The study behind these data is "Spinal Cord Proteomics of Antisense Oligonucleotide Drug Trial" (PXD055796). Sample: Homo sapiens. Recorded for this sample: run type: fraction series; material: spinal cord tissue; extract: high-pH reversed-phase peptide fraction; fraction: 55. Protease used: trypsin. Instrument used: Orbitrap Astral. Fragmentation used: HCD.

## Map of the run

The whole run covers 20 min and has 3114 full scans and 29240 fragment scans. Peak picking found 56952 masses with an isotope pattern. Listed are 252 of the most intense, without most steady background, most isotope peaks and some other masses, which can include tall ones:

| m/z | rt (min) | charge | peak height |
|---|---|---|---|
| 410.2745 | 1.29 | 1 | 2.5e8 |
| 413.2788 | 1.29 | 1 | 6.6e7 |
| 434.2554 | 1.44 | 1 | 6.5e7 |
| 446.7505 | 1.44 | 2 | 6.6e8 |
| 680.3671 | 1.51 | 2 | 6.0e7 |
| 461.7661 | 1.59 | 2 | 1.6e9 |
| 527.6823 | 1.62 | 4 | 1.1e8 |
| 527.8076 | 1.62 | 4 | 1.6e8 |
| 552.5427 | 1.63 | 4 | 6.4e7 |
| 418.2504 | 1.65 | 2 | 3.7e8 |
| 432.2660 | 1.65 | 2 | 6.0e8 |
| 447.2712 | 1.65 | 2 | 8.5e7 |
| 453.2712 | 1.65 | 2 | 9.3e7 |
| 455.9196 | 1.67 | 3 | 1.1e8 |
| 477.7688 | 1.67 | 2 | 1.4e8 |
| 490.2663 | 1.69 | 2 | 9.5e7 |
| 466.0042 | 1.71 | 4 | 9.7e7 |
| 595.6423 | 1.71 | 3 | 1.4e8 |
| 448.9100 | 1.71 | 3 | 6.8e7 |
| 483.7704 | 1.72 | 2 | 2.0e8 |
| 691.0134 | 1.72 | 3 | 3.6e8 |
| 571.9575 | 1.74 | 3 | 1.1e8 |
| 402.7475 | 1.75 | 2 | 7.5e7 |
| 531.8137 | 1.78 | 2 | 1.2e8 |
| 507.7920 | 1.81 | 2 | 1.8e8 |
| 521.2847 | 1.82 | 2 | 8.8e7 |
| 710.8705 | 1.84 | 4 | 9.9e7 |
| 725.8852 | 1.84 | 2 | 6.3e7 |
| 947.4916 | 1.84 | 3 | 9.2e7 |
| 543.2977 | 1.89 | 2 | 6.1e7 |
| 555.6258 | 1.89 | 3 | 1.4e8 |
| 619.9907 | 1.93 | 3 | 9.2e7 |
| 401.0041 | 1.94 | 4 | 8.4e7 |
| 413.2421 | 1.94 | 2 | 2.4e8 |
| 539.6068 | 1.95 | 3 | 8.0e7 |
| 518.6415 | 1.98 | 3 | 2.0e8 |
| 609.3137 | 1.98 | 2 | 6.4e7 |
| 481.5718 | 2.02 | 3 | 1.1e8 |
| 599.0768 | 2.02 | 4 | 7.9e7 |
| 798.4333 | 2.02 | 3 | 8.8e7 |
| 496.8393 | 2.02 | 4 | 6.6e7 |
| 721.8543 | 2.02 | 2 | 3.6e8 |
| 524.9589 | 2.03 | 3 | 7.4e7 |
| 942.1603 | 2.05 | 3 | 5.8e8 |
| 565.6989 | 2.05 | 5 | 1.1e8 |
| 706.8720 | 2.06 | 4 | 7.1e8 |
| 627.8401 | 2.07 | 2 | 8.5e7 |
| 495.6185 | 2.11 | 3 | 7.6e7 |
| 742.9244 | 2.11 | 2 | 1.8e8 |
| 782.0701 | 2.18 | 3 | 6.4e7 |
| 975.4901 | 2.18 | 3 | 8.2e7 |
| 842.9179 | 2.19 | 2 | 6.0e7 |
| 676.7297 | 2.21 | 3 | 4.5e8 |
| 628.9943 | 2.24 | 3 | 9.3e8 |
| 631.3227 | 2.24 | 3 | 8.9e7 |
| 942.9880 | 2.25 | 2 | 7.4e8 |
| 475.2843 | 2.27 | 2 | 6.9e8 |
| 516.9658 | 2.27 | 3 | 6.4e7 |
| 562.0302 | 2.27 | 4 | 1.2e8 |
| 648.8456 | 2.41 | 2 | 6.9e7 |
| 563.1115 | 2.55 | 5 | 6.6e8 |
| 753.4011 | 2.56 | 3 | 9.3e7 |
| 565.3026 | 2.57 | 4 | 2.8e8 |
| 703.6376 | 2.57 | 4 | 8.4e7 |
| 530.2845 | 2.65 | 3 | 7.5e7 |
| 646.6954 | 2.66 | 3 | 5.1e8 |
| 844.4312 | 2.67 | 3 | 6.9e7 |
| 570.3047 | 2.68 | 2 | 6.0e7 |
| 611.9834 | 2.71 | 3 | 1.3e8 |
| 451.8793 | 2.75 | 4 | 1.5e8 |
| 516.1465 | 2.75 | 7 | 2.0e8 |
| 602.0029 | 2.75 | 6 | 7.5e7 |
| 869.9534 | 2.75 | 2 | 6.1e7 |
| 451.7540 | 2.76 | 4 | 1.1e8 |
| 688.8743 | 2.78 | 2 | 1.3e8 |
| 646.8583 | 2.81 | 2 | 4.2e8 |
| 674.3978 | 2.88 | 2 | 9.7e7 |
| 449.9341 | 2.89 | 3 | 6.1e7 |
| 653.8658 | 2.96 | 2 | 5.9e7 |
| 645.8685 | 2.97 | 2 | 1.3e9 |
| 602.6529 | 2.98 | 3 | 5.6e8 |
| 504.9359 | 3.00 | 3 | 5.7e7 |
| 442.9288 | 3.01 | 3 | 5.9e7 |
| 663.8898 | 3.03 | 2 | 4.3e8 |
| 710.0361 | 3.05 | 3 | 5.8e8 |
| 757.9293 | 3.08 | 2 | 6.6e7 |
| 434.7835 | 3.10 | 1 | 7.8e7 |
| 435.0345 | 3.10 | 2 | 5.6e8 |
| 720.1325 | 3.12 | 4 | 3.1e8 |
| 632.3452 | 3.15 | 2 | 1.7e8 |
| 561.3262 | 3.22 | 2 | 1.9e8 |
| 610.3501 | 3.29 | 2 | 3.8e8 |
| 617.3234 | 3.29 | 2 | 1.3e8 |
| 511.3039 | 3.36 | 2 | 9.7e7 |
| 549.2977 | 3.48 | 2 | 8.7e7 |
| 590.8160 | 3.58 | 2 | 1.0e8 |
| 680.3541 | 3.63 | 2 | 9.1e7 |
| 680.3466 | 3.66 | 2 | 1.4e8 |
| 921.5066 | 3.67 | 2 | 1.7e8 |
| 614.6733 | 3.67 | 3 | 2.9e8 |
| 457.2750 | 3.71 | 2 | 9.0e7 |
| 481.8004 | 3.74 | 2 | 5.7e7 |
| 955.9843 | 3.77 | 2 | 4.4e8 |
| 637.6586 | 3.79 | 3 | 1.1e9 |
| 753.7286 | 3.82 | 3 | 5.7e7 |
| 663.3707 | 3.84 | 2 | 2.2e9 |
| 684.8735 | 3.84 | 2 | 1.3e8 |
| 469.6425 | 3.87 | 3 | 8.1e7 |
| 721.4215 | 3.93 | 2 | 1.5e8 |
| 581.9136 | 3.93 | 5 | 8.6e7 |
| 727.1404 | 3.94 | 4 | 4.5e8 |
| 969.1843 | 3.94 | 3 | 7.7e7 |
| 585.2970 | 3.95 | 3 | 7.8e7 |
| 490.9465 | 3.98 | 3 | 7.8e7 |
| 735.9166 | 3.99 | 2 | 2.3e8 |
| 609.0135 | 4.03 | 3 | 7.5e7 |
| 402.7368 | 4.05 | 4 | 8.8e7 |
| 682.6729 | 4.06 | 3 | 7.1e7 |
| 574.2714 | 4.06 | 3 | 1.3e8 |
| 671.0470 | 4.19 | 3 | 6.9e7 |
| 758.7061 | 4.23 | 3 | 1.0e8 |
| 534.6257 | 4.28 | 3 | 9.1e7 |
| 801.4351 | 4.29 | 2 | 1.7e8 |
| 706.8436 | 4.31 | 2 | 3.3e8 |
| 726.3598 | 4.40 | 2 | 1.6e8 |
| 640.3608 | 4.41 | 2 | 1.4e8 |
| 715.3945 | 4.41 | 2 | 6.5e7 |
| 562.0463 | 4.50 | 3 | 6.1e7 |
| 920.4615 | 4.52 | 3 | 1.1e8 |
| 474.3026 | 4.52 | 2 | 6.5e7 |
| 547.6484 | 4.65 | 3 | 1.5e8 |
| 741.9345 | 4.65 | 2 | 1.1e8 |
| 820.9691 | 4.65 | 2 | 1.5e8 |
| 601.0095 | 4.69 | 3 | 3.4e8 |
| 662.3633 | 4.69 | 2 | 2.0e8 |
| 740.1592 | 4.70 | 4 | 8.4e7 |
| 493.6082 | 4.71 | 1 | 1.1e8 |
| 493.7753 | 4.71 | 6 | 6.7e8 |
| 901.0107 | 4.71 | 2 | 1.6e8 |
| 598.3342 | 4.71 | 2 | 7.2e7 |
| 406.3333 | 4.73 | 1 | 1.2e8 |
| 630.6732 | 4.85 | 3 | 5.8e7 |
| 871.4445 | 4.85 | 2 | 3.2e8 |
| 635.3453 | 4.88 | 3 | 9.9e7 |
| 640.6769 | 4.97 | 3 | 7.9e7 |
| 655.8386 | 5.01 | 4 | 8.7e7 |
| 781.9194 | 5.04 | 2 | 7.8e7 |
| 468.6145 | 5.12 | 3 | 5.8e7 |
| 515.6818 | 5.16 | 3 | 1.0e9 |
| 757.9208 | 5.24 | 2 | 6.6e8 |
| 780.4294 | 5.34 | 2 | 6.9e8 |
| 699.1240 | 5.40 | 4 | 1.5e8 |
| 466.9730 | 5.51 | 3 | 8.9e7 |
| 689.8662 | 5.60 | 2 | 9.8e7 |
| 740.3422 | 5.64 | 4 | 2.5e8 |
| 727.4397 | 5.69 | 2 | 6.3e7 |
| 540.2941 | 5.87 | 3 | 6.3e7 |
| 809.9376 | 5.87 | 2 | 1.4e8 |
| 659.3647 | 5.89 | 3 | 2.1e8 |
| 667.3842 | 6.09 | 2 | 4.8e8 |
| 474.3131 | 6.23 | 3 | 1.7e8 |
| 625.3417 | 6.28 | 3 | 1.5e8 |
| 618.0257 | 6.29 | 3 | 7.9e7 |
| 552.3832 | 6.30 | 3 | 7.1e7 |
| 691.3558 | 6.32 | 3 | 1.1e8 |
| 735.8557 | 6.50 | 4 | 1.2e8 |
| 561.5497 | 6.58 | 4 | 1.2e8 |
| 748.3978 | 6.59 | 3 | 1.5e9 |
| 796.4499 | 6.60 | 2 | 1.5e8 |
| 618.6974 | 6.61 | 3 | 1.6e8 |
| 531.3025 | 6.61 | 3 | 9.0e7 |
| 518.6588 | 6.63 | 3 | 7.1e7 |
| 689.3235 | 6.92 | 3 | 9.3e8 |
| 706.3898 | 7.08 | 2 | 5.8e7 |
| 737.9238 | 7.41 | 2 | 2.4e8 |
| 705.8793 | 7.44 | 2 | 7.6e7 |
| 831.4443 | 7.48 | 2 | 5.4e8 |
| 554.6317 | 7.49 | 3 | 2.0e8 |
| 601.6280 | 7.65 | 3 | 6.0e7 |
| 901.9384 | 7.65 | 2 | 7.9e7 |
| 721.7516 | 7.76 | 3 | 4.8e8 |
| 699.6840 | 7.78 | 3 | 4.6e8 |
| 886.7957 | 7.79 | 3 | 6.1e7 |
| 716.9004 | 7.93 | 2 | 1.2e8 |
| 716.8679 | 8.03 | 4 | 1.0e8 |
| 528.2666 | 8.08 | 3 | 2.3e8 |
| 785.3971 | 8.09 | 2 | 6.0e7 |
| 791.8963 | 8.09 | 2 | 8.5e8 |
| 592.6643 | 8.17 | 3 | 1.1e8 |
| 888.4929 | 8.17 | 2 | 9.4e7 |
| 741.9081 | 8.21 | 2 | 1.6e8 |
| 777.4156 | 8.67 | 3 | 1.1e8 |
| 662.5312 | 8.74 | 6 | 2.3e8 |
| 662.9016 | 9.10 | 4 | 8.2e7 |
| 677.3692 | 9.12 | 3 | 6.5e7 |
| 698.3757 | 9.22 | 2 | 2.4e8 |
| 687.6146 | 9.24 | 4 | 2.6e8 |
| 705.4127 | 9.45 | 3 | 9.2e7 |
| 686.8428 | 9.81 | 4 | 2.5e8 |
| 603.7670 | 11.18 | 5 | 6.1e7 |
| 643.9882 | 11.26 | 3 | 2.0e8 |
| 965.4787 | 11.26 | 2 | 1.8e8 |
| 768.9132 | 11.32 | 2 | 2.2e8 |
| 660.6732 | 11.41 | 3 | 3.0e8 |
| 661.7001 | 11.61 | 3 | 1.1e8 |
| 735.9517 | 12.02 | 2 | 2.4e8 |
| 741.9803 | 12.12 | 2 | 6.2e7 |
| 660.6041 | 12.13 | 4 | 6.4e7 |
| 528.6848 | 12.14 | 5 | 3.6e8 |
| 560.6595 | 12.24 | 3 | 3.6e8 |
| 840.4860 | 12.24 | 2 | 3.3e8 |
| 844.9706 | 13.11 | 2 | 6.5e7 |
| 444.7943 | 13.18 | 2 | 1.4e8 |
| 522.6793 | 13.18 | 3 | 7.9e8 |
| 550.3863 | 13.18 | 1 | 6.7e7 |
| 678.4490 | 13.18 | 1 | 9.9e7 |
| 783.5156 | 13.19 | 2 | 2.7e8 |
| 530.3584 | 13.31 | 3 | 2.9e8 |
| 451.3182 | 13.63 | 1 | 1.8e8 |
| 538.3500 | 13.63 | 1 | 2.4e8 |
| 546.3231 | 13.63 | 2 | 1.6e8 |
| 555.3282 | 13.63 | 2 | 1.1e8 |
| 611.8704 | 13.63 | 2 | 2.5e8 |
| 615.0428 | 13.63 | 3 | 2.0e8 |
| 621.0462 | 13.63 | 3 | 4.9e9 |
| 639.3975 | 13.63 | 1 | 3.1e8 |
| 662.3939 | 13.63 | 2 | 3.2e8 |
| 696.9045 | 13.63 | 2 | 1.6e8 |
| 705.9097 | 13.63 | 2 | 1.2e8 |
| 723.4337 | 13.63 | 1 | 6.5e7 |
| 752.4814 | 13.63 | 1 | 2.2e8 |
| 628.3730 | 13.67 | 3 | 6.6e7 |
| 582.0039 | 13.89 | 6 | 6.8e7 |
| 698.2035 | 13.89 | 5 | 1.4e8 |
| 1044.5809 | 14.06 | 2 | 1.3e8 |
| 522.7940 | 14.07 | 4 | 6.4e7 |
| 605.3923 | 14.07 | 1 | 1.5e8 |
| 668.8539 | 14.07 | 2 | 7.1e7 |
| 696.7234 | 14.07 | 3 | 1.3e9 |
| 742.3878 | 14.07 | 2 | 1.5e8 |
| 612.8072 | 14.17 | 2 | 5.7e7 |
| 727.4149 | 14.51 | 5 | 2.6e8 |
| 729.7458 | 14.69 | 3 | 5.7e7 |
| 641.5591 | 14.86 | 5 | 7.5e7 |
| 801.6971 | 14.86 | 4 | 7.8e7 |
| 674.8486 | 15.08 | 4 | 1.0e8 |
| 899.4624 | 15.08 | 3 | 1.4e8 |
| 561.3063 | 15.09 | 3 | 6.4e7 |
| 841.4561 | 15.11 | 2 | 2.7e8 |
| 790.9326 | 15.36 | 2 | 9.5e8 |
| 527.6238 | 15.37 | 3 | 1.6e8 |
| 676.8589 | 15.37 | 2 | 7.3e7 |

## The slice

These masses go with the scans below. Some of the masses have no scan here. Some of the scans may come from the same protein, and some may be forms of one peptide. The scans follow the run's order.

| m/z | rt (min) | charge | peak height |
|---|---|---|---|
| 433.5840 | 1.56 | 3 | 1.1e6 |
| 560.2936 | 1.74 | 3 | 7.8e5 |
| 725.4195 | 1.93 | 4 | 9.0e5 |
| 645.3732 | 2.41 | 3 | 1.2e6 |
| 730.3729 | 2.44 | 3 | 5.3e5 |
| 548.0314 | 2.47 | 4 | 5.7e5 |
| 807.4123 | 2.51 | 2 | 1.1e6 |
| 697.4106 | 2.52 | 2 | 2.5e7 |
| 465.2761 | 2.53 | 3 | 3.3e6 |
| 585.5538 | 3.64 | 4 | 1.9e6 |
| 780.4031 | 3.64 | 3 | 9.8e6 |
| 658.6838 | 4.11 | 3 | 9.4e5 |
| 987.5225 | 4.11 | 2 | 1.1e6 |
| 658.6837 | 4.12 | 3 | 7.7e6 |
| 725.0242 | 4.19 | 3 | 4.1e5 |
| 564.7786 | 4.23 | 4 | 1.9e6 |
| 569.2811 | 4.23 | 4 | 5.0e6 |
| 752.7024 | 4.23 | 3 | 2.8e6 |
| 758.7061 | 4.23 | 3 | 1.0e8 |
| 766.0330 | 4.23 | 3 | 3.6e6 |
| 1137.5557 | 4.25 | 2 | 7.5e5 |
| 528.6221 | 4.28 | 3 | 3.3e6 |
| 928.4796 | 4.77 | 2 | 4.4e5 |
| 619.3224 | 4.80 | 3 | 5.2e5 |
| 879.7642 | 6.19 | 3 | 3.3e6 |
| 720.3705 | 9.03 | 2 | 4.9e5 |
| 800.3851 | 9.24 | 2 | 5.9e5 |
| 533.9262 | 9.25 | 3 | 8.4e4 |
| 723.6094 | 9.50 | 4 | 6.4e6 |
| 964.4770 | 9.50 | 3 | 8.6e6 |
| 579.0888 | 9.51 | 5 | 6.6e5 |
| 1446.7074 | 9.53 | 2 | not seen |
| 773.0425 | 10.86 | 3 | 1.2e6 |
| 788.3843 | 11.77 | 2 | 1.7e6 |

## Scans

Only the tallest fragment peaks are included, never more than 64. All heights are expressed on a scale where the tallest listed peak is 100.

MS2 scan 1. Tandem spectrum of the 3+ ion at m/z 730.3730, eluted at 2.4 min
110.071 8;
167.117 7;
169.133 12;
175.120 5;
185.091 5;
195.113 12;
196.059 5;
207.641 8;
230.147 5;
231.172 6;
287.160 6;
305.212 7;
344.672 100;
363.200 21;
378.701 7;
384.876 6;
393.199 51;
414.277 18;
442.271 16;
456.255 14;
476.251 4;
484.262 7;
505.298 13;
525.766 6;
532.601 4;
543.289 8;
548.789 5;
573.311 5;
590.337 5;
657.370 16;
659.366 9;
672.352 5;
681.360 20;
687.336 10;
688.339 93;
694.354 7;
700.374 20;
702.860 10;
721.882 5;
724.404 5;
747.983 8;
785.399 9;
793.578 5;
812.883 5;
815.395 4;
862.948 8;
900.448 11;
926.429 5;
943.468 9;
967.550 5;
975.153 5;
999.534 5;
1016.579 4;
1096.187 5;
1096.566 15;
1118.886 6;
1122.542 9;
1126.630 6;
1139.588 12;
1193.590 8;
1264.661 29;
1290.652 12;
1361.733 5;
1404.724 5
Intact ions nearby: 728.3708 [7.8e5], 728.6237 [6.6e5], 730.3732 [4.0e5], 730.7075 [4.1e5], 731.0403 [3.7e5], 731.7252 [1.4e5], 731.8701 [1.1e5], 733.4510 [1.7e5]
Potential peptides:
  [TMTpro]-HMDPPPAPVQDR[Deamidated]SPSPR	0.90
Source protein: Microtubule-associated protein 1B (MAP1B, P46821)
Ions assigned:
  110.07 H immonium
  167.12 internal PP-CO
  175.12 y1
  185.09 internal SP
  195.11 internal PP
  287.16 b2 2+
  305.21 cleaved tag
  344.67 b3 2+
  363.20 internal PPPA
  393.20 b4 2+
  414.28 a1
  442.27 b1
  456.26 y4
  525.77 b7 2+
  543.29 y5
  573.31 b2
  688.34 b3
  694.35 y13-NH3 2+
  700.37 y6
  702.86 y13 2+
  785.40 b4
  815.40 y7
  926.43 y8-NH3
  943.47 y8
  1122.54 y10-NH3
  1139.59 y10
  1193.59 y11-NH3
  1290.65 y12-NH3
  1404.72 y13

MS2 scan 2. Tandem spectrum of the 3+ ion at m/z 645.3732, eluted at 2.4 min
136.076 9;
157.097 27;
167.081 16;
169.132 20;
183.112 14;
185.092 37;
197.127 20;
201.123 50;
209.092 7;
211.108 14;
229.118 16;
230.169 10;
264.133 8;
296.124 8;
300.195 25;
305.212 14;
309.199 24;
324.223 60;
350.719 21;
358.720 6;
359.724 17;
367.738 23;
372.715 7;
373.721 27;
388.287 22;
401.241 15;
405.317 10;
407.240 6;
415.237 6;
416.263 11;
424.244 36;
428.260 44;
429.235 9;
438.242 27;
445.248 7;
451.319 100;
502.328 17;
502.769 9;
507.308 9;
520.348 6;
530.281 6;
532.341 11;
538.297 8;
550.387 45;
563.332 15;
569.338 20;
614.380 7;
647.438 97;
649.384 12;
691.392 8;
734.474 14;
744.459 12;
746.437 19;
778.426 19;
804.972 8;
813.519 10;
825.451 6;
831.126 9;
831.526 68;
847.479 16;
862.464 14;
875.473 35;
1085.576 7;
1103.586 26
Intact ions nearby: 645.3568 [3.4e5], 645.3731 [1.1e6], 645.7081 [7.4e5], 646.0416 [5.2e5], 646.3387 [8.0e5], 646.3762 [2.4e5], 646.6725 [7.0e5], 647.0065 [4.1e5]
Potential peptides:
  EVPSK[TMTpro]EEPSPVK[TMTpro]	0.99
Source protein: Microtubule-associated protein 1B (MAP1B, P46821)
Ions assigned:
  157.10 internal PS-CO
  167.08 internal PS-H2O
  169.13 internal VP-CO
  185.09 internal PS
  197.13 internal VP
  201.12 a2
  211.11 b2-H2O
  229.12 b2
  305.21 cleaved tag
  324.22 y3 2+
  367.74 y4 2+
  416.26 y5 2+
  451.32 y1
  550.39 y2
  569.34 y10 3+
  647.44 y3
  649.38 internal SK[TMTpro]E
  691.39 internal K[TMTpro]EE
  734.47 y4
  746.44 internal PSK[TMTpro]E
  778.43 internal SK[TMTpro]EE
  804.97 y9 2+
  813.52 y5-H2O
  831.53 y5
  875.47 internal PSK[TMTpro]EE
  1085.58 b7-H2O
  1103.59 b7

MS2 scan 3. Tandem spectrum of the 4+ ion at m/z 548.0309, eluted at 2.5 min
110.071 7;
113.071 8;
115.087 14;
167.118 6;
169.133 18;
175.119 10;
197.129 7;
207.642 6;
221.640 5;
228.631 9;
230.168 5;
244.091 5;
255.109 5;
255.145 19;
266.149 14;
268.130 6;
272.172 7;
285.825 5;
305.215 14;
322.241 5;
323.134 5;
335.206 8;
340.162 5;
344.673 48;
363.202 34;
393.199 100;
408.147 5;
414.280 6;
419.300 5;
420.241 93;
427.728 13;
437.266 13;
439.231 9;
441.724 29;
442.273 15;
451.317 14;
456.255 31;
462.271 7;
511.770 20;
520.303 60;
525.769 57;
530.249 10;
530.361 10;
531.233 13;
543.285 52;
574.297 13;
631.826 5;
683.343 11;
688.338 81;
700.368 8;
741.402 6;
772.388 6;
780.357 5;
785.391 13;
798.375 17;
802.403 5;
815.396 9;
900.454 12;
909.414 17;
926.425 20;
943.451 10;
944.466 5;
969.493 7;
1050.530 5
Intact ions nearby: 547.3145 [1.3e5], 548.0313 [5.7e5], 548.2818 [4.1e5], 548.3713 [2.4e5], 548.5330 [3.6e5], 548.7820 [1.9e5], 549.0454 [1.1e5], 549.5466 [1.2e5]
Same neutral mass as scan 1, in a different charge state and at about the same time. Shared peaks include scan 1's b4 2+, b7 2+, y1, y4, y5, y6, y7 and y8.
Potential peptides:
  [TMTpro]-HMDPPPAPVQDR[Deamidated]SPSPR	0.90
Source protein: Microtubule-associated protein 1B (MAP1B, P46821)
Ions assigned:
  110.07 H immonium
  169.13 internal PV-CO
  175.12 y1
  197.13 internal PV
  221.64 b1 2+
  228.63 y4 2+
  244.09 internal QD
  255.15 y2-NH3
  266.15 internal PPA
  272.17 y2
  305.22 cleaved tag
  344.67 b3 2+
  363.20 internal PPPA
  393.20 b4 2+
  414.28 a1
  439.23 y4-NH3
  441.72 b5 2+
  442.27 b1
  456.26 y4
  462.27 internal PPAPV
  525.77 b7 2+
  543.29 y5
  574.30 b8 2+
  683.34 y6-NH3
  688.34 b3
  700.37 y6
  785.39 b4
  798.38 y7-NH3
  815.40 y7
  926.43 y8-NH3
  943.45 y8
  1050.53 b7

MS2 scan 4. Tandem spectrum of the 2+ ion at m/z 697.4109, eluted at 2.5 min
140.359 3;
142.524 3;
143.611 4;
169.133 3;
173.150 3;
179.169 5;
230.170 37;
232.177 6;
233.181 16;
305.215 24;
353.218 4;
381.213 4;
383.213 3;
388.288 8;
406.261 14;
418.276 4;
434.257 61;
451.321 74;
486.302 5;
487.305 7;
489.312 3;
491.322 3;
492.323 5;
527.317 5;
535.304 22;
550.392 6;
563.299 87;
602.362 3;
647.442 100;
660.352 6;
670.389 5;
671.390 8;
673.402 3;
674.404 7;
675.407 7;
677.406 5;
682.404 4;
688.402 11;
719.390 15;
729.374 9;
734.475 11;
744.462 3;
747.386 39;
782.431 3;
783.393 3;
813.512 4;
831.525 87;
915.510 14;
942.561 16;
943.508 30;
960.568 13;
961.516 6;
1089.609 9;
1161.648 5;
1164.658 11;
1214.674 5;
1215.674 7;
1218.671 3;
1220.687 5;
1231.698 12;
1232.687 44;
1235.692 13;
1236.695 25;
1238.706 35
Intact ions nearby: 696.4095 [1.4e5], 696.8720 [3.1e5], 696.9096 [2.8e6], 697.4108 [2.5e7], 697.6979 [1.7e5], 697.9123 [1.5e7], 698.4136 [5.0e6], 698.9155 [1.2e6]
Against scan 2, this peptide measures about 540.29 Da lighter. The peaks in common include that scan's y1, y2, y3, y4 and y5. Moved by the same mass: that scan's b7 to 563.30 (b2 here).
Potential peptides:
  [TMTpro]-EEPSPVK[TMTpro]	0.99
Source protein: Microtubule-associated protein 1B (MAP1B, P46821)
Ions assigned:
  305.22 cleaved tag
  381.21 internal PSPV
  406.26 a1
  434.26 b1
  451.32 y1
  535.30 a2
  550.39 y2
  563.30 b2
  647.44 y3
  660.35 b3
  688.40 prec-H2O 2+
  719.39 a4
  729.37 b4-H2O
  734.48 y4
  747.39 b4
  813.51 y5-H2O
  831.53 y5
  915.51 a6
  942.56 y6-H2O
  943.51 b6
  960.57 y6

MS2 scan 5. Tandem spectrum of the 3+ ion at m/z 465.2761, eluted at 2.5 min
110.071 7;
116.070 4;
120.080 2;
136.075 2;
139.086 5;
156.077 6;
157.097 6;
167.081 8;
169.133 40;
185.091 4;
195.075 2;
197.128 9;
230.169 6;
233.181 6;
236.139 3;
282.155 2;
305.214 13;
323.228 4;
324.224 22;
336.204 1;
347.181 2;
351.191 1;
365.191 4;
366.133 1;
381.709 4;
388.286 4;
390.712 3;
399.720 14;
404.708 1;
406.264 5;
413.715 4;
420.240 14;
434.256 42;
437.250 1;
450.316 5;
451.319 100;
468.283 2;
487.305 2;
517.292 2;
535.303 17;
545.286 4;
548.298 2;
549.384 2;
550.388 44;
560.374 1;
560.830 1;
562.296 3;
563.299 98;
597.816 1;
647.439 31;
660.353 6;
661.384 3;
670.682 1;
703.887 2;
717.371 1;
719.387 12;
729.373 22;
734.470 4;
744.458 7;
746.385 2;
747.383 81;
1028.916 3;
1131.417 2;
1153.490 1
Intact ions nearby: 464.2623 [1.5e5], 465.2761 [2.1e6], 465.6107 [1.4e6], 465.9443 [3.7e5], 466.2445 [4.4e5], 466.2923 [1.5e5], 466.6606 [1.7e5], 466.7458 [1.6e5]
Same neutral mass as scan 4, at another charge and at about the same time. The peaks in common include scan 4's b1, b2, b3, b4, y1, y2, y3 and y4.
Potential peptides:
  [TMTpro]-EEPSPVK[TMTpro]	0.99
Source protein: Microtubule-associated protein 1B (MAP1B, P46821)
Ions assigned:
  157.10 internal PS-CO
  167.08 internal PS-H2O
  169.13 internal PV-CO
  185.09 internal PS
  197.13 internal PV
  305.21 cleaved tag
  324.22 y3 2+
  406.26 a1
  434.26 b1
  451.32 y1
  535.30 a2
  545.29 b2-H2O
  550.39 y2
  563.30 b2
  647.44 y3
  660.35 b3
  719.39 a4
  729.37 b4-H2O
  734.47 y4
  747.38 b4

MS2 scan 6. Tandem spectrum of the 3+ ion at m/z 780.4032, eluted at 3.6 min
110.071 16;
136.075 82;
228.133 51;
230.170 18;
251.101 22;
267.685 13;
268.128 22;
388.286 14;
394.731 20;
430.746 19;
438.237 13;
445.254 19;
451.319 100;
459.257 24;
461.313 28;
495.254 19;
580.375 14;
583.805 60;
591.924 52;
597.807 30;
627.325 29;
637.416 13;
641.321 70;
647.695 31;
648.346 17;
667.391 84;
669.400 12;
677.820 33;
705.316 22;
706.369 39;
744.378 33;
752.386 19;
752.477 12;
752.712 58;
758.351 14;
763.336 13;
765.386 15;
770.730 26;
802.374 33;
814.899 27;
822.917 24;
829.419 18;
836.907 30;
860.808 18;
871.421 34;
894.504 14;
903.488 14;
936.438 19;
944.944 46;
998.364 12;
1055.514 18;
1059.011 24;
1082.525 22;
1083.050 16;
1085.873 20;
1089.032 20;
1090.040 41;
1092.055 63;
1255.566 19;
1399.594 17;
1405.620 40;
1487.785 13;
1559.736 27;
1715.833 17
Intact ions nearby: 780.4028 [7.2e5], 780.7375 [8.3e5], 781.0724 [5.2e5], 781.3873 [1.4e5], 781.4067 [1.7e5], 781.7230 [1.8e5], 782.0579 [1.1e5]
Potential peptides:
  [TMTpro]-RTPEEGGYSYDISEK[TMTpro]	0.99
Source protein: Microtubule-associated protein 1B (MAP1B, P46821)
Ions assigned:
  136.08 Y immonium
  394.73 b4 2+
  451.32 y1
  459.26 b5 2+
  461.31 b1
  597.81 b8 2+
  641.32 b9 2+
  667.39 y3
  836.91 b12 2+
  871.42 b13-H2O 2+
  936.44 b14-NH3 2+
  944.94 b14 2+
  1559.74 b11

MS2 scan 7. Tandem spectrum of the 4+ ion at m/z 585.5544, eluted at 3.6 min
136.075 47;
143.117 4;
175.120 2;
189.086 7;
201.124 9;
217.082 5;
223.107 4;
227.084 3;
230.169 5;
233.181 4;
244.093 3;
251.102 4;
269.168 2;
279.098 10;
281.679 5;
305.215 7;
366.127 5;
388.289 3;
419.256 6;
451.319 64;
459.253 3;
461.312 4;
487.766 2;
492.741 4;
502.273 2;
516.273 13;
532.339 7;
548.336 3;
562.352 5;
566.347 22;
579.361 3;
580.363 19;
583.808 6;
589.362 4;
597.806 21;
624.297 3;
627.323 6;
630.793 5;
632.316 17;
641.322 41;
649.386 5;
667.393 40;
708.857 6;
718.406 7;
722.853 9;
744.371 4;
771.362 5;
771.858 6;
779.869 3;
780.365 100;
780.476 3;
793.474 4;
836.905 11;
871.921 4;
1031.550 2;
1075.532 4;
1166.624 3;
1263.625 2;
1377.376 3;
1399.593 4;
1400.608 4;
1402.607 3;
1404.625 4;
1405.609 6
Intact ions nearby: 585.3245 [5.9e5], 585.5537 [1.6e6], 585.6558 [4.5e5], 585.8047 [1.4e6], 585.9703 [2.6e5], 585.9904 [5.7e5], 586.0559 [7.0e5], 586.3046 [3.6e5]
The same neutral mass as scan 6, in a different charge state and at about the same time. Recurring here: that scan's b1, b5 2+, b8 2+, b9 2+, b12 2+, y1 and y3.
Potential peptides:
  [TMTpro]-RTPEEGGYSYDISEK[TMTpro]	0.99
Source protein: Microtubule-associated protein 1B (MAP1B, P46821)
Ions assigned:
  136.08 Y immonium
  189.09 internal SE-CO
  201.12 internal IS
  217.08 internal SE
  223.11 internal YS-CO
  244.09 internal EGG
  251.10 internal YS
  279.10 internal YD
  281.68 y2-H2O 2+
  305.22 cleaved tag
  366.13 internal SYD
  451.32 y1
  459.25 b5 2+
  461.31 b1
  487.77 b6 2+
  516.27 b7 2+
  562.35 y2-H2O
  580.36 y2
  597.81 b8 2+
  632.32 b9-H2O 2+
  641.32 b9 2+
  649.39 y3-H2O
  667.39 y3
  722.85 b10 2+
  771.36 b11-H2O 2+
  771.86 b11-NH3 2+
  780.37 b11 2+
  780.48 y4
  836.91 b12 2+
  871.92 b13-NH3 2+
  1031.55 b7
  1263.63 b9-H2O

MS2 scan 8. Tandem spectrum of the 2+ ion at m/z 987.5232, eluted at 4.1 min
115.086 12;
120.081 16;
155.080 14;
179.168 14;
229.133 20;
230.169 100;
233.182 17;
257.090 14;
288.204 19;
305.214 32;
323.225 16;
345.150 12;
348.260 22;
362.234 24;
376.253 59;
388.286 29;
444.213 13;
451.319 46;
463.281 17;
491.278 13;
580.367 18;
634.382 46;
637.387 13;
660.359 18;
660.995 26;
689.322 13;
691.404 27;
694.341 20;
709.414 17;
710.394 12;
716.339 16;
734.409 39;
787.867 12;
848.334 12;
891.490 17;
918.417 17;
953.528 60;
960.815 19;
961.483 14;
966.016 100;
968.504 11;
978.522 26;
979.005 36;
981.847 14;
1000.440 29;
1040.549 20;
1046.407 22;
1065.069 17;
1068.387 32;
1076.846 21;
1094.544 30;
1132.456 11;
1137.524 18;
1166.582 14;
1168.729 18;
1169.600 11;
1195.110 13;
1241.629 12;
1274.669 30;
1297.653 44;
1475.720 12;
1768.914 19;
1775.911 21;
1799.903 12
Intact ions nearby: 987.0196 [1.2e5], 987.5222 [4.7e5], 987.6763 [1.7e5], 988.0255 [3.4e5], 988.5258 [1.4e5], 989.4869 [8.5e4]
Potential peptides:
  [TMTpro]-ASGR[Deamidated]GAESPFEEK[TMTpro]	0.90
Source protein: Microtubule-associated protein 1B (MAP1B, P46821)
Ions assigned:
  120.08 F immonium
  305.21 cleaved tag
  348.26 a1
  376.25 b1
  451.32 y1
  463.28 b2
  580.37 y2
  660.36 b4-NH3
  689.32 b11-NH3 2+
  691.40 y3-H2O
  709.41 y3
  734.41 b5
  953.53 y5
  978.52 prec-H2O 2+
  979.01 prec-NH3 2+
  1040.55 y6
  1169.60 y7
  1297.65 y9

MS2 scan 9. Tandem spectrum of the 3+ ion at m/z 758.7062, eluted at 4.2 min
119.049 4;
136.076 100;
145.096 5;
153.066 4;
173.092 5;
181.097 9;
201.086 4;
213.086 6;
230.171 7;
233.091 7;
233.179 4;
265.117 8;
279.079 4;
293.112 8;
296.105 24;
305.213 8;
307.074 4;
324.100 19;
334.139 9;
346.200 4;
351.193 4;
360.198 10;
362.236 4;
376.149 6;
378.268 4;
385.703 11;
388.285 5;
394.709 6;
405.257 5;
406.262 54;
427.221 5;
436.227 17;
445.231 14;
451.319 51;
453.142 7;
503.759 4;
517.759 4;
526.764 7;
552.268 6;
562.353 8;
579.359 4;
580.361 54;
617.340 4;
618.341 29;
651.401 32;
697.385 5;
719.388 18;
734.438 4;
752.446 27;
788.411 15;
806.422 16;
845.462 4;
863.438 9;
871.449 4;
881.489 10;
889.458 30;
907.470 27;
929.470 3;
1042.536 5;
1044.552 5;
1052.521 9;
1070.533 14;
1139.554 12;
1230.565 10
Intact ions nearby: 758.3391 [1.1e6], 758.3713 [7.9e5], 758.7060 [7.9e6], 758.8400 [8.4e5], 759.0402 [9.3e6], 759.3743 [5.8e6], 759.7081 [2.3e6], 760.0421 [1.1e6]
Potential peptides:
  [TMTpro]-TPDTSTYC[Carbamidomethyl]YETAEK[TMTpro]	0.99
Source protein: Microtubule-associated protein 1B (MAP1B, P46821)
Ions assigned:
  136.08 Y immonium
  145.10 internal TA-CO
  173.09 internal TA
  201.09 internal AE
  213.09 internal PD
  265.12 internal TY
  293.11 internal YE
  296.11 internal YC[Carbamidomethyl]-CO
  305.21 cleaved tag
  324.10 internal YC[Carbamidomethyl]
  378.27 a1
  406.26 b1
  451.32 y1
  453.14 internal C[Carbamidomethyl]YE
  562.35 y2-H2O
  580.36 y2
  618.34 b3
  651.40 y3
  719.39 b4
  734.44 y4-H2O
  752.45 y4
  788.41 b5-H2O
  806.42 b5
  881.49 y5
  889.46 b6-H2O
  907.47 b6
  1042.54 a7
  1044.55 y6
  1052.52 b7-H2O
  1070.53 b7
  1230.57 b8

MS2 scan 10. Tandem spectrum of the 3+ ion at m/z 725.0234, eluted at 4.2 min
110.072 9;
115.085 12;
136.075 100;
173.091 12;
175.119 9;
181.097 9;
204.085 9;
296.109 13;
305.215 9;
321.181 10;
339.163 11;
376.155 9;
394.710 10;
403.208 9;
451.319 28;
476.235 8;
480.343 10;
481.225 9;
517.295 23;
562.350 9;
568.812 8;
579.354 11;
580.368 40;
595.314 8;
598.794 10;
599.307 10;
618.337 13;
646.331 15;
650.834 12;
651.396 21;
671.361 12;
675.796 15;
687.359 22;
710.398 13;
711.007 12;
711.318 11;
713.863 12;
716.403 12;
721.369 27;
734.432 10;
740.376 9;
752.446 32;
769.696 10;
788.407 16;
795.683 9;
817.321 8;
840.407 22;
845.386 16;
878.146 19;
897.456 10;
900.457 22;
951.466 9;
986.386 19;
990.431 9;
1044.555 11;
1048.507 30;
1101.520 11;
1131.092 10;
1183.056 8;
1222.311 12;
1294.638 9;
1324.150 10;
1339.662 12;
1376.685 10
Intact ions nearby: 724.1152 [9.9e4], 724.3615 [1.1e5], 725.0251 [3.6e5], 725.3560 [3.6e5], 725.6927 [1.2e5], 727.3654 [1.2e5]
Compared with scan 9, this peptide measures about 101.05 Da lighter. Shared peaks include that scan's y1, y2, y3, y4 and y6. Shifted by that mass: scan 9's b3 to 517.30 (b2 here), b4 to 618.34 (b3 here).
Potential peptides:
  [TMTpro]-PDTSTYC[Carbamidomethyl]YETAEK[TMTpro]	0.99
Source protein: Microtubule-associated protein 1B (MAP1B, P46821)
Ions assigned:
  136.08 Y immonium
  305.22 cleaved tag
  451.32 y1
  517.30 b2
  562.35 y2-H2O
  580.37 y2
  618.34 b3
  651.40 y3
  687.36 b4-H2O
  734.43 y4-H2O
  752.45 y4
  788.41 b5-H2O
  951.47 b6-H2O
  1044.56 y6

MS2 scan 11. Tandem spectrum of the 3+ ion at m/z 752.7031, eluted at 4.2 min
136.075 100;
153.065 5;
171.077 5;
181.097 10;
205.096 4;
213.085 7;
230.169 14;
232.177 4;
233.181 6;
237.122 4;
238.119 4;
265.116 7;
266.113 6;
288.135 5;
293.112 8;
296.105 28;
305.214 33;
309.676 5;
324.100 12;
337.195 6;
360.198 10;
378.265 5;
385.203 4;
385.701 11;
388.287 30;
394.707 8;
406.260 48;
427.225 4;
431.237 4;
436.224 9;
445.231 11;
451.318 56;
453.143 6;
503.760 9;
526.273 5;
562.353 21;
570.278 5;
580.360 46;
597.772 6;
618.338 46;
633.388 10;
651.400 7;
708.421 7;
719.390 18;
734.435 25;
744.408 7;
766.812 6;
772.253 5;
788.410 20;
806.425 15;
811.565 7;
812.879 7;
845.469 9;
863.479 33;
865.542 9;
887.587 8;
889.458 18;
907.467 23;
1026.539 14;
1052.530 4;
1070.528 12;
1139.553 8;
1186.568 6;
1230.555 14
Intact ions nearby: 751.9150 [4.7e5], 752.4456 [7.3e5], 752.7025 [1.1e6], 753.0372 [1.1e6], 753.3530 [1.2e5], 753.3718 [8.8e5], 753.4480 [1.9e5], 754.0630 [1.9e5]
Against scan 9, the neutral mass is about 18.01 Da lighter. Recurring here: scan 9's b4, b5, b6, b7, b8, y1, y2 and y3. Shifted by that mass: that scan's y4 to 734.44, y5 to 863.48, y6 to 1026.54.
Potential peptides:
  [TMTpro]-TPDTSTYC[Carbamidomethyl]YET[Dehydrated]AEK[TMTpro]	0.85
Source protein: Microtubule-associated protein 1B (MAP1B, P46821)
Ions assigned:
  136.08 Y immonium
  213.09 internal PD
  237.12 internal TY-CO
  265.12 internal TY
  293.11 internal YE
  296.11 internal YC[Carbamidomethyl]-CO
  305.21 cleaved tag
  324.10 internal YC[Carbamidomethyl]
  378.27 a1
  406.26 b1
  451.32 y1
  453.14 internal C[Carbamidomethyl]YE
  562.35 y2-H2O
  580.36 y2
  618.34 b3
  633.39 y3-H2O
  651.40 y3
  719.39 b4
  734.44 y4
  788.41 b5-H2O
  806.43 b5
  845.47 y5-H2O
  863.48 y5
  889.46 b6-H2O
  907.47 b6
  1026.54 y6
  1052.53 b7-H2O
  1070.53 b7
  1186.57 y7
  1230.56 b8

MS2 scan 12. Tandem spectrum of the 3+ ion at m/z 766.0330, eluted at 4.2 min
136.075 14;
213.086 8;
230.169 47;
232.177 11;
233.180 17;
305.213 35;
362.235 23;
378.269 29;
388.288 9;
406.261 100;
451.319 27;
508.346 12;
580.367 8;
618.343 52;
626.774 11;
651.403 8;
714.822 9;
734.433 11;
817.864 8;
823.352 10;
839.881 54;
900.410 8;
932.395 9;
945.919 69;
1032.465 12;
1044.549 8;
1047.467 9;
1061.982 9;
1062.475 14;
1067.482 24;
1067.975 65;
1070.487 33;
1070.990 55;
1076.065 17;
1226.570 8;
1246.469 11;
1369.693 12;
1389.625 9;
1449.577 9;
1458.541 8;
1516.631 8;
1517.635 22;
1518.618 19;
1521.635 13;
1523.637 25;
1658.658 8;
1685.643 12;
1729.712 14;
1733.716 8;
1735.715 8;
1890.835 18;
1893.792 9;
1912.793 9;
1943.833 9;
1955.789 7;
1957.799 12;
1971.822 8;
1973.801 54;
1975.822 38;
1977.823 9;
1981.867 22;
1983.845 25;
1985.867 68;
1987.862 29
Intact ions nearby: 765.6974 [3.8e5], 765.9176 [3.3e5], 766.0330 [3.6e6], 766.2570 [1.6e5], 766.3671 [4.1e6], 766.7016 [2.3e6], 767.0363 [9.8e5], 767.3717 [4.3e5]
Against scan 9, the neutral mass is about 21.98 Da heavier. The peaks in common include that scan's b1, b3, y1, y2 and y3.
Potential peptides:
  [TMTpro]-TPDTSTYC[Carbamidomethyl]YETAEK[TMTpro] with a sodium ion in place of a proton (+21.982 Da) (unlocalised)	0.90
Source protein: Microtubule-associated protein 1B (MAP1B, P46821)
Ions assigned:
  136.08 Y immonium
  305.21 cleaved tag
  378.27 a1
  406.26 b1
  451.32 y1
  580.37 y2
  618.34 b3
  651.40 y3
  734.43 y4-H2O
  839.88 y11 2+
  945.92 y13 2+
  1226.57 y7
  1389.63 y8
  1890.84 y13

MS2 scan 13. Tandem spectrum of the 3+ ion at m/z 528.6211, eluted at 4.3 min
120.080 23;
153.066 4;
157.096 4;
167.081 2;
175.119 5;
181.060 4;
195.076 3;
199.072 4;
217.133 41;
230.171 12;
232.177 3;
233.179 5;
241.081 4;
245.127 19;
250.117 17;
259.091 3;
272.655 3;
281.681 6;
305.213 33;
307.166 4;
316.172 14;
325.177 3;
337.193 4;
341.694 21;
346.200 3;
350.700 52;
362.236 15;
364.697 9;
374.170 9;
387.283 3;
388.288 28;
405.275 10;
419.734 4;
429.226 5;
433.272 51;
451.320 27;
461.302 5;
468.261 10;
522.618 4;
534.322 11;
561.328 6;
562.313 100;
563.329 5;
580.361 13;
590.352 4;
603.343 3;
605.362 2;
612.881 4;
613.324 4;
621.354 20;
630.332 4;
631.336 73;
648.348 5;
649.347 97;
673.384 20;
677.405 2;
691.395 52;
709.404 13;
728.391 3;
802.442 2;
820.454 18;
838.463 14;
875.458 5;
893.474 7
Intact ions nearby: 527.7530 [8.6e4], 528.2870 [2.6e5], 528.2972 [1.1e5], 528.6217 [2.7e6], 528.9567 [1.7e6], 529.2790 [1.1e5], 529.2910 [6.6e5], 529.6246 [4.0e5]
Potential peptides:
  [TMTpro]-GAESPFE[Dehydrated]EK[TMTpro]	0.90
Source protein: Microtubule-associated protein 1B (MAP1B, P46821)
Ions assigned:
  120.08 F immonium
  217.13 internal PF-CO
  241.08 internal E[Dehydrated]E
  245.13 internal PF
  281.68 y2-H2O 2+
  305.21 cleaved tag
  337.19 y3-H2O 2+
  346.20 y3 2+
  362.24 b1
  405.28 a2
  419.73 y4 2+
  433.27 b2
  451.32 y1
  468.26 y5 2+
  522.62 prec-H2O 3+
  534.32 a3
  562.31 b3
  563.33 y2-NH3
  580.36 y2
  621.35 a4
  631.34 b4-H2O
  649.35 b4
  673.38 y3-H2O
  691.40 y3
  728.39 b5-H2O
  820.45 y4-H2O
  838.46 y4
  875.46 b6-H2O
  893.47 b6

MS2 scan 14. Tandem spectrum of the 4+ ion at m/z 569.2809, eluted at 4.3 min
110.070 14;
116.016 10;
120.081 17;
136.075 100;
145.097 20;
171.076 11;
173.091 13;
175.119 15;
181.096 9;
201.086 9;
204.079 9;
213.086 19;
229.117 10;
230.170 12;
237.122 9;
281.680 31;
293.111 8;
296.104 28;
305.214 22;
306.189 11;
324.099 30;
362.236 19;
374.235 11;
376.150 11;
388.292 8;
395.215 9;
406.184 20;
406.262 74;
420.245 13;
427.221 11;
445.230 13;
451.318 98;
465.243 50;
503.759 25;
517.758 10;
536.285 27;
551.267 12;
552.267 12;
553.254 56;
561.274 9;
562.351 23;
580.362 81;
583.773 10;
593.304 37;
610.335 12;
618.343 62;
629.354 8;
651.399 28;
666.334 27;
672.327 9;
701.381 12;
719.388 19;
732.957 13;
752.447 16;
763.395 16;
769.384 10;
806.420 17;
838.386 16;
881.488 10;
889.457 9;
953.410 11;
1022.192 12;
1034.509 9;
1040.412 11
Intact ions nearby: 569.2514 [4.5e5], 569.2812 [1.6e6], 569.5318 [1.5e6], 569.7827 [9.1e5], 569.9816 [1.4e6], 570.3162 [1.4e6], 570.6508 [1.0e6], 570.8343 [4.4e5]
The same neutral mass as scan 9, at another charge and at about the same time. Recurring here: that scan's b3, b4, b5, y1, y2, y3, y4 and y5.
Potential peptides:
  [TMTpro]-TPDTSTYC[Carbamidomethyl]YETAEK[TMTpro]	0.99
Source protein: Microtubule-associated protein 1B (MAP1B, P46821)
Ions assigned:
  136.08 Y immonium
  145.10 internal TA-CO
  173.09 internal TA
  201.09 internal AE
  213.09 internal PD
  281.68 y2-H2O 2+
  293.11 internal YE
  296.10 internal YC[Carbamidomethyl]-CO
  305.21 cleaved tag
  324.10 internal YC[Carbamidomethyl]
  406.26 b1
  451.32 y1
  562.35 y2-H2O
  580.36 y2
  618.34 b3
  651.40 y3
  701.38 b4-H2O
  719.39 b4
  752.45 y4
  806.42 b5
  881.49 y5
  889.46 b6-H2O

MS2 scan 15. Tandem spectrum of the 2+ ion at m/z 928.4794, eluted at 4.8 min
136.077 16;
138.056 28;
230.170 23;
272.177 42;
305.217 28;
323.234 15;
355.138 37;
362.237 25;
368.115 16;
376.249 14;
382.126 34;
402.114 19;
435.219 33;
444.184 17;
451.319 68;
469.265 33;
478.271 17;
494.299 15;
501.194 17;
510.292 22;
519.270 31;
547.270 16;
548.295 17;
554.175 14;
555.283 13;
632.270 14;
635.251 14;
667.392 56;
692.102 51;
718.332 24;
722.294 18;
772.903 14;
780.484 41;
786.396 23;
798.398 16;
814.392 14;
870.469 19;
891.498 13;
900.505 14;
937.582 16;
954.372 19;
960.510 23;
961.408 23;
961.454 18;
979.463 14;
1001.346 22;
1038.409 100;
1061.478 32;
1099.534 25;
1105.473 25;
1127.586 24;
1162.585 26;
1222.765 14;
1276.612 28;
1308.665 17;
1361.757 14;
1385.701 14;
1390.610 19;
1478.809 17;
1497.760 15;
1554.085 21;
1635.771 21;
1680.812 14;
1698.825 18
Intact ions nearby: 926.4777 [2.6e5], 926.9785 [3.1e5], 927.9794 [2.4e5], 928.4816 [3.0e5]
Relative to scan 7, this peptide measures about 483.24 Da lighter. The peaks in common include scan 7's y1, y3 and y4. Moved by the same mass: that scan's b7 to 548.30 (b3 here).
Potential peptides:
  [TMTpro]-EGGYSYDISEK[TMTpro]	0.98
Source protein: Microtubule-associated protein 1B (MAP1B, P46821)
Ions assigned:
  136.08 Y immonium
  451.32 y1
  548.30 b3
  667.39 y3
  780.48 y4
  798.40 b5
  961.45 b6
  1127.59 y7-H2O
  1276.61 b9
  1308.67 y8

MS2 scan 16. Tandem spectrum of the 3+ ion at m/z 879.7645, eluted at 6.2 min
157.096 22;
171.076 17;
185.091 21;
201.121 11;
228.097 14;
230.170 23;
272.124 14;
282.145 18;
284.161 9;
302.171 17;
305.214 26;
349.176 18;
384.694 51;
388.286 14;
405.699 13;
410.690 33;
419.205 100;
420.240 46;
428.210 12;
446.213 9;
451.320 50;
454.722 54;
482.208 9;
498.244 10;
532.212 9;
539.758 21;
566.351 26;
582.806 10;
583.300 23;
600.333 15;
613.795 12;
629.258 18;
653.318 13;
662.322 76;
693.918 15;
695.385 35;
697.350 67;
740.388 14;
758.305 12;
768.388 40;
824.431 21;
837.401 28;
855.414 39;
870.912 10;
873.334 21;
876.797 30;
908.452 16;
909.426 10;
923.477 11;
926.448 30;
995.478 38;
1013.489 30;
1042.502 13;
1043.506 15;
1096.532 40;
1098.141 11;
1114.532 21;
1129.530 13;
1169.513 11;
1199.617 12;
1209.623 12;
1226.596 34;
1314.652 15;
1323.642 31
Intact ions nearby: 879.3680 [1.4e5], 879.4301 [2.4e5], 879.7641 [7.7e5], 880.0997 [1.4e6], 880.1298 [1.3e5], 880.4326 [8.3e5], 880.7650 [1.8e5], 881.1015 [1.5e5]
Potential peptides:
  [TMTpro]-DYNASASTISPPSSMEEDK[TMTpro]	0.99
Source protein: Microtubule-associated protein 1B (MAP1B, P46821)
Ions assigned:
  157.10 internal SP-CO
  185.09 internal SP
  201.12 internal IS
  272.12 internal PSS
  282.15 internal SPP
  284.16 internal STI-H2O
  302.17 internal STI
  305.21 cleaved tag
  420.24 b1
  451.32 y1
  566.35 y2
  583.30 b2
  613.80 y8 2+
  629.26 internal PPSSME
  653.32 y9-H2O 2+
  662.32 y9 2+
  695.39 y3
  697.35 b3
  740.39 a4
  768.39 b4
  824.43 y4
  837.40 b5-H2O
  855.41 b5
  908.45 b6-H2O
  909.43 b6-NH3
  926.45 b6
  995.48 b7-H2O
  1013.49 b7
  1042.50 y6
  1043.51 y6 isotope
  1096.53 b8-H2O
  1114.53 b8
  1129.53 y7
  1209.62 b9-H2O
  1226.60 y8
  1314.65 b10
  1323.64 y9

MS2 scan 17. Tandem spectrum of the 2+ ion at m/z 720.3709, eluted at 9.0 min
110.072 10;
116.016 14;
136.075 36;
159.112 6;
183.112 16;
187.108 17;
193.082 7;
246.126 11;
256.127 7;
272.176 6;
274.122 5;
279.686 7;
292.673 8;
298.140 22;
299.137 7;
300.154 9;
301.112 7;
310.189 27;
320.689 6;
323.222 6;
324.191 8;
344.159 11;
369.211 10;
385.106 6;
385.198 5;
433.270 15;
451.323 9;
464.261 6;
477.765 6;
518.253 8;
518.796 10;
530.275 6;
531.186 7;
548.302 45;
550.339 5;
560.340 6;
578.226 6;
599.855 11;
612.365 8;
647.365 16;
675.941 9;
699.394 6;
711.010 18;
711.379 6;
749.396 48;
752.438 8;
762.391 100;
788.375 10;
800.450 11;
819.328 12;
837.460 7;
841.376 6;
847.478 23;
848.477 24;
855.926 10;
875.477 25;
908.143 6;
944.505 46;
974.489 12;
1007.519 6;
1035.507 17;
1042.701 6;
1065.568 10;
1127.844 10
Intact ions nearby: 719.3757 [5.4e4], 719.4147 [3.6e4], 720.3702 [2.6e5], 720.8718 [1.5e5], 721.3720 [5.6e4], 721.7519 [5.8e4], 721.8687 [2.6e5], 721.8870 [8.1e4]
Potential peptides:
  [TMTpro]-QDVDLC[Carbamidomethyl]LVSS	0.99
Source protein: Microtubule-associated protein 1B (MAP1B, P46821)
Ions assigned:
  193.08 y2
  433.27 b1
  548.30 b2
  647.37 b3
  762.39 b4
  847.48 a5
  848.48 a5 isotope
  875.48 b5
  1007.52 a6
  1035.51 b6

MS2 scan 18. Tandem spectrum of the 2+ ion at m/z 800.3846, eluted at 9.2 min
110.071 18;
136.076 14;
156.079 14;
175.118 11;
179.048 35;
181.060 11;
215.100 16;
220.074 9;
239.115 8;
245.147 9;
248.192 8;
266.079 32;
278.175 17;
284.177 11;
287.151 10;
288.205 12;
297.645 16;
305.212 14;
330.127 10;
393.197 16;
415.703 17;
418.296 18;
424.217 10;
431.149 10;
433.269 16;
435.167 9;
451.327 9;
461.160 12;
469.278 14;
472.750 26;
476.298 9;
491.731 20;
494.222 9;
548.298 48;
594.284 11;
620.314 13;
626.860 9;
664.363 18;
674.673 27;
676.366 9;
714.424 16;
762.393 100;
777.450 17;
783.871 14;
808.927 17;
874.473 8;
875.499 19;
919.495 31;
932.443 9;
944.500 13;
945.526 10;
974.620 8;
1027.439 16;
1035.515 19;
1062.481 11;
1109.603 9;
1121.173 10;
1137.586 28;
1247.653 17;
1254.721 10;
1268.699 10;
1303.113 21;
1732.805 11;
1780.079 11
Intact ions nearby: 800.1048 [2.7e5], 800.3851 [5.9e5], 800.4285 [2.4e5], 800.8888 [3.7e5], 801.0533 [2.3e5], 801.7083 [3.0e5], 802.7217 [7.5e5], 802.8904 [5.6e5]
Compared with scan 17, the neutral mass is about 160.03 Da heavier. Recurring here: scan 17's b1, b2, b4 and b6.
Potential peptides:
  [TMTpro]-QDVDLC[Carbamidomethyl]LVSSC[Carbamidomethyl]	0.99
Source protein: Microtubule-associated protein 1B (MAP1B, P46821)
Ions assigned:
  179.05 y1
  266.08 y2
  305.21 cleaved tag
  330.13 internal DVD
  433.27 b1
  548.30 b2
  762.39 b4
  1035.52 b6
  1247.65 b8

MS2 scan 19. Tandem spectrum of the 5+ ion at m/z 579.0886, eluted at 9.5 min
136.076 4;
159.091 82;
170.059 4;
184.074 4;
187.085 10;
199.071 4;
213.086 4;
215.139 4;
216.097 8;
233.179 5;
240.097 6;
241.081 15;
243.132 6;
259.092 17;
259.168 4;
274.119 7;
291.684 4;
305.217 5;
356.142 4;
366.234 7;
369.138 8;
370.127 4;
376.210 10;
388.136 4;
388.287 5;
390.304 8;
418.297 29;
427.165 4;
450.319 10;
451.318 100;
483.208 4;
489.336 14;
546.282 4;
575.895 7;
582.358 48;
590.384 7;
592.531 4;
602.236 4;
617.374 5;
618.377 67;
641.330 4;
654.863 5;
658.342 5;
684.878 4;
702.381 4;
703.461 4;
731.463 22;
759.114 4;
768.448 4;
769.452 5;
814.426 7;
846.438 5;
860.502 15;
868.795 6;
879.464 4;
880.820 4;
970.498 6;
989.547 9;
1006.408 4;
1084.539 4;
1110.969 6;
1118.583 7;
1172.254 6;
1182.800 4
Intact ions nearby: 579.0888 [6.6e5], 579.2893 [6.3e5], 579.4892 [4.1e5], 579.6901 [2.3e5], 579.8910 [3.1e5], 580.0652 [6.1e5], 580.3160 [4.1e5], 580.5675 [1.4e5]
Potential peptides:
  [TMTpro]-IAELEEEQSQGSTTNSDWMK[TMTpro]	0.99
Source protein: Microtubule-associated protein 1B (MAP1B, P46821)
Ions assigned:
  159.09 W immonium
  215.14 internal EL-CO
  216.10 internal QS
  241.08 internal EE-H2O
  243.13 internal EL
  259.09 internal EE
  291.68 y2 2+
  370.13 internal EEE-H2O
  376.21 y3-NH3 2+
  388.14 internal EEE
  390.30 a1
  418.30 b1
  451.32 y1
  489.34 b2
  582.36 y2
  590.38 a3
  618.38 b3
  703.46 a4
  731.46 b4
  768.45 y3
  860.50 b5
  970.50 y5
  989.55 b6
  1084.54 y6
  1118.58 b7

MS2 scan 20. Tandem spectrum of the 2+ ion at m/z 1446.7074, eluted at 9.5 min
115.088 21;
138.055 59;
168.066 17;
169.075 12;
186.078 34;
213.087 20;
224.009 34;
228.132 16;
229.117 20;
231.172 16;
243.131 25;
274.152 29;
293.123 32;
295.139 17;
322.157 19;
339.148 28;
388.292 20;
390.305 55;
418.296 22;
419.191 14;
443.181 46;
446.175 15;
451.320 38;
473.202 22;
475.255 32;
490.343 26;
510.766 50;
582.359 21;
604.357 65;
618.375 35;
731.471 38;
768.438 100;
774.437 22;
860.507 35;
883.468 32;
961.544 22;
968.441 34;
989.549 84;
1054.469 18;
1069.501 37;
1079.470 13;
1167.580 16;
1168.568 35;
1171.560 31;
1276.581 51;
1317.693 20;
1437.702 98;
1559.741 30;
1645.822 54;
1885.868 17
Potential peptides:
  [TMTpro]-IAELEEEQSQGSTTNSDWMK[TMTpro] picked at isotope +1	0.40
  [TMTpro]-IAELEEEQSQ[Deamidated]GSTTNSDWMK[TMTpro]	0.30
  [TMTpro]-IAELEEEQSQGSTTN[Deamidated]SDWMK[TMTpro]	0.10
  [TMTpro]-IAELEEEQ[Deamidated]SQGSTTNSDWMK[TMTpro]	0.05
Deamidation and a 13C precursor both add about 1 Da.
Source protein: Microtubule-associated protein 1B (MAP1B, P46821)
Ions assigned for the leading candidate:
  390.31 a1
  418.30 b1
  451.32 y1
  473.20 internal EQSQ
  582.36 y2
  618.38 b3
  731.47 b4
  768.44 y3
  860.51 b5
  883.47 y4
  989.55 b6
  1167.58 y7-H2O
  1168.57 y7-NH3
  1437.70 prec-NH3 2+
  1885.87 y14-NH3

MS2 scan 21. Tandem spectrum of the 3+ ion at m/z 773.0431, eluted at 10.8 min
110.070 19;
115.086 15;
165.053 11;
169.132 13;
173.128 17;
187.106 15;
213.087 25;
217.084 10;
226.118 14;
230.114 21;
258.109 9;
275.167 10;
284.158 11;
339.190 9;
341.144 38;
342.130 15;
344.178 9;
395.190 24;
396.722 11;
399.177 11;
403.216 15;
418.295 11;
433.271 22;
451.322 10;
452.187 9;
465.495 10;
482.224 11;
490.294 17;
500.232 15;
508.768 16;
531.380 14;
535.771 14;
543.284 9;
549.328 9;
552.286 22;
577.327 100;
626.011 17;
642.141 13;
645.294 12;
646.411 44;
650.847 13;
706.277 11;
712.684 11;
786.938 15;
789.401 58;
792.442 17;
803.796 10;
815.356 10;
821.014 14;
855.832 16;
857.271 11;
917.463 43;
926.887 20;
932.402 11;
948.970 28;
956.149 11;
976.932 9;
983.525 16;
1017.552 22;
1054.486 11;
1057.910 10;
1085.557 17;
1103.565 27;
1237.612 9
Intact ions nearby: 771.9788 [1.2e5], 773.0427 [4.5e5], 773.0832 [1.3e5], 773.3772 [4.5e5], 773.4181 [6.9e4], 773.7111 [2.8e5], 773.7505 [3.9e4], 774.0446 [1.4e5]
Potential peptides:
  [TMTpro]-QGSPDQVSPVSEMTSTSLY	0.85
Source protein: Microtubule-associated protein 1B (MAP1B, P46821)
Ions assigned:
  284.16 internal VSP
  341.14 internal PDQ
  433.27 b1
  490.29 b2
  549.33 a3
  577.33 b3
  645.29 internal PVSEMT
  789.40 b5
  917.46 b6
  1085.56 b8-H2O
  1103.57 b8

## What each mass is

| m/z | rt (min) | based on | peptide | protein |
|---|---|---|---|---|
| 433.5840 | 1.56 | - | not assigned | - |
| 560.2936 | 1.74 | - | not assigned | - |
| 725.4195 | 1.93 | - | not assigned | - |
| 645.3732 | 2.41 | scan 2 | EVPSK[TMTpro]EEPSPVK[TMTpro] | MAP1B |
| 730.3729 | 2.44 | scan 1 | [TMTpro]-HMDPPPAPVQDR[Deamidated]SPSPR | MAP1B |
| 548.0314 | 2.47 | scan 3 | [TMTpro]-HMDPPPAPVQDR[Deamidated]SPSPR | MAP1B |
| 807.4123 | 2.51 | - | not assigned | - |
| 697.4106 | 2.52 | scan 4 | [TMTpro]-EEPSPVK[TMTpro] | MAP1B |
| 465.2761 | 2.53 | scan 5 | [TMTpro]-EEPSPVK[TMTpro] | MAP1B |
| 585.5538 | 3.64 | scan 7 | [TMTpro]-RTPEEGGYSYDISEK[TMTpro] | MAP1B |
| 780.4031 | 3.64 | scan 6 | [TMTpro]-RTPEEGGYSYDISEK[TMTpro] | MAP1B |
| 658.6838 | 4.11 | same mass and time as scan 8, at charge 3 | [TMTpro]-ASGR[Deamidated]GAESPFEEK[TMTpro] | MAP1B |
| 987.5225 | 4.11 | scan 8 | [TMTpro]-ASGR[Deamidated]GAESPFEEK[TMTpro] | MAP1B |
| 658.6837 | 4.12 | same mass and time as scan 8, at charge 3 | [TMTpro]-ASGR[Deamidated]GAESPFEEK[TMTpro] | MAP1B |
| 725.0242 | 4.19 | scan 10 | [TMTpro]-PDTSTYC[Carbamidomethyl]YETAEK[TMTpro] | MAP1B |
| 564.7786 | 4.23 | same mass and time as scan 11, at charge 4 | [TMTpro]-TPDTSTYC[Carbamidomethyl]YET[Dehydrated]AEK[TMTpro] | MAP1B |
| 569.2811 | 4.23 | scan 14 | [TMTpro]-TPDTSTYC[Carbamidomethyl]YETAEK[TMTpro] | MAP1B |
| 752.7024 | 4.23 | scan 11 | [TMTpro]-TPDTSTYC[Carbamidomethyl]YET[Dehydrated]AEK[TMTpro] | MAP1B |
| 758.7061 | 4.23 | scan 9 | [TMTpro]-TPDTSTYC[Carbamidomethyl]YETAEK[TMTpro] | MAP1B |
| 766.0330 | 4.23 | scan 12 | [TMTpro]-TPDTSTYC[Carbamidomethyl]YETAEK[TMTpro] with a sodium ion in place of a proton (+21.982 Da); the site is not settled | MAP1B |
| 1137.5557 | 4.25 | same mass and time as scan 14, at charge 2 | [TMTpro]-TPDTSTYC[Carbamidomethyl]YETAEK[TMTpro] | MAP1B |
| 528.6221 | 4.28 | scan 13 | [TMTpro]-GAESPFE[Dehydrated]EK[TMTpro] | MAP1B |
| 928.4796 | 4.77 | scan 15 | [TMTpro]-EGGYSYDISEK[TMTpro] | MAP1B |
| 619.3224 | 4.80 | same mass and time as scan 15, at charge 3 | [TMTpro]-EGGYSYDISEK[TMTpro] | MAP1B |
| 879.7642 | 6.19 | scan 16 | [TMTpro]-DYNASASTISPPSSMEEDK[TMTpro] | MAP1B |
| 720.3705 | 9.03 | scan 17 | [TMTpro]-QDVDLC[Carbamidomethyl]LVSS | MAP1B |
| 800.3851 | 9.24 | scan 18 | [TMTpro]-QDVDLC[Carbamidomethyl]LVSSC[Carbamidomethyl] | MAP1B |
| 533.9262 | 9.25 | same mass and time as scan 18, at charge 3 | [TMTpro]-QDVDLC[Carbamidomethyl]LVSSC[Carbamidomethyl] | MAP1B |
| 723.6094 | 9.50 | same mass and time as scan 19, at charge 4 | [TMTpro]-IAELEEEQSQGSTTNSDWMK[TMTpro] | MAP1B |
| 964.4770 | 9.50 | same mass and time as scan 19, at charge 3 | [TMTpro]-IAELEEEQSQGSTTNSDWMK[TMTpro] | MAP1B |
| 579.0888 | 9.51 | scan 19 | [TMTpro]-IAELEEEQSQGSTTNSDWMK[TMTpro] | MAP1B |
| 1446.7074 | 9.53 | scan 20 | [TMTpro]-IAELEEEQSQGSTTNSDWMK[TMTpro] picked at isotope +1 (uncertain) | MAP1B |
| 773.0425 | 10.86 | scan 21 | [TMTpro]-QGSPDQVSPVSEMTSTSLY | MAP1B |
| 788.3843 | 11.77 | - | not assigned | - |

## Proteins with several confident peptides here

- Scans 1, 2, 3, 4, 5, 6, 7, 8, 9, 10, 11, 12, 13, 14, 15, 16, 17, 18, 19, 20 and 21: 14 peptides of Microtubule-associated protein 1B (MAP1B, P46821). These scans cover residues 328-347, 606-617, 1199-1217, 1420-1432, 1436-1454, 1948-1962, 2034-2047, 2078-2088 and 2197-2213 of its 2468 residues.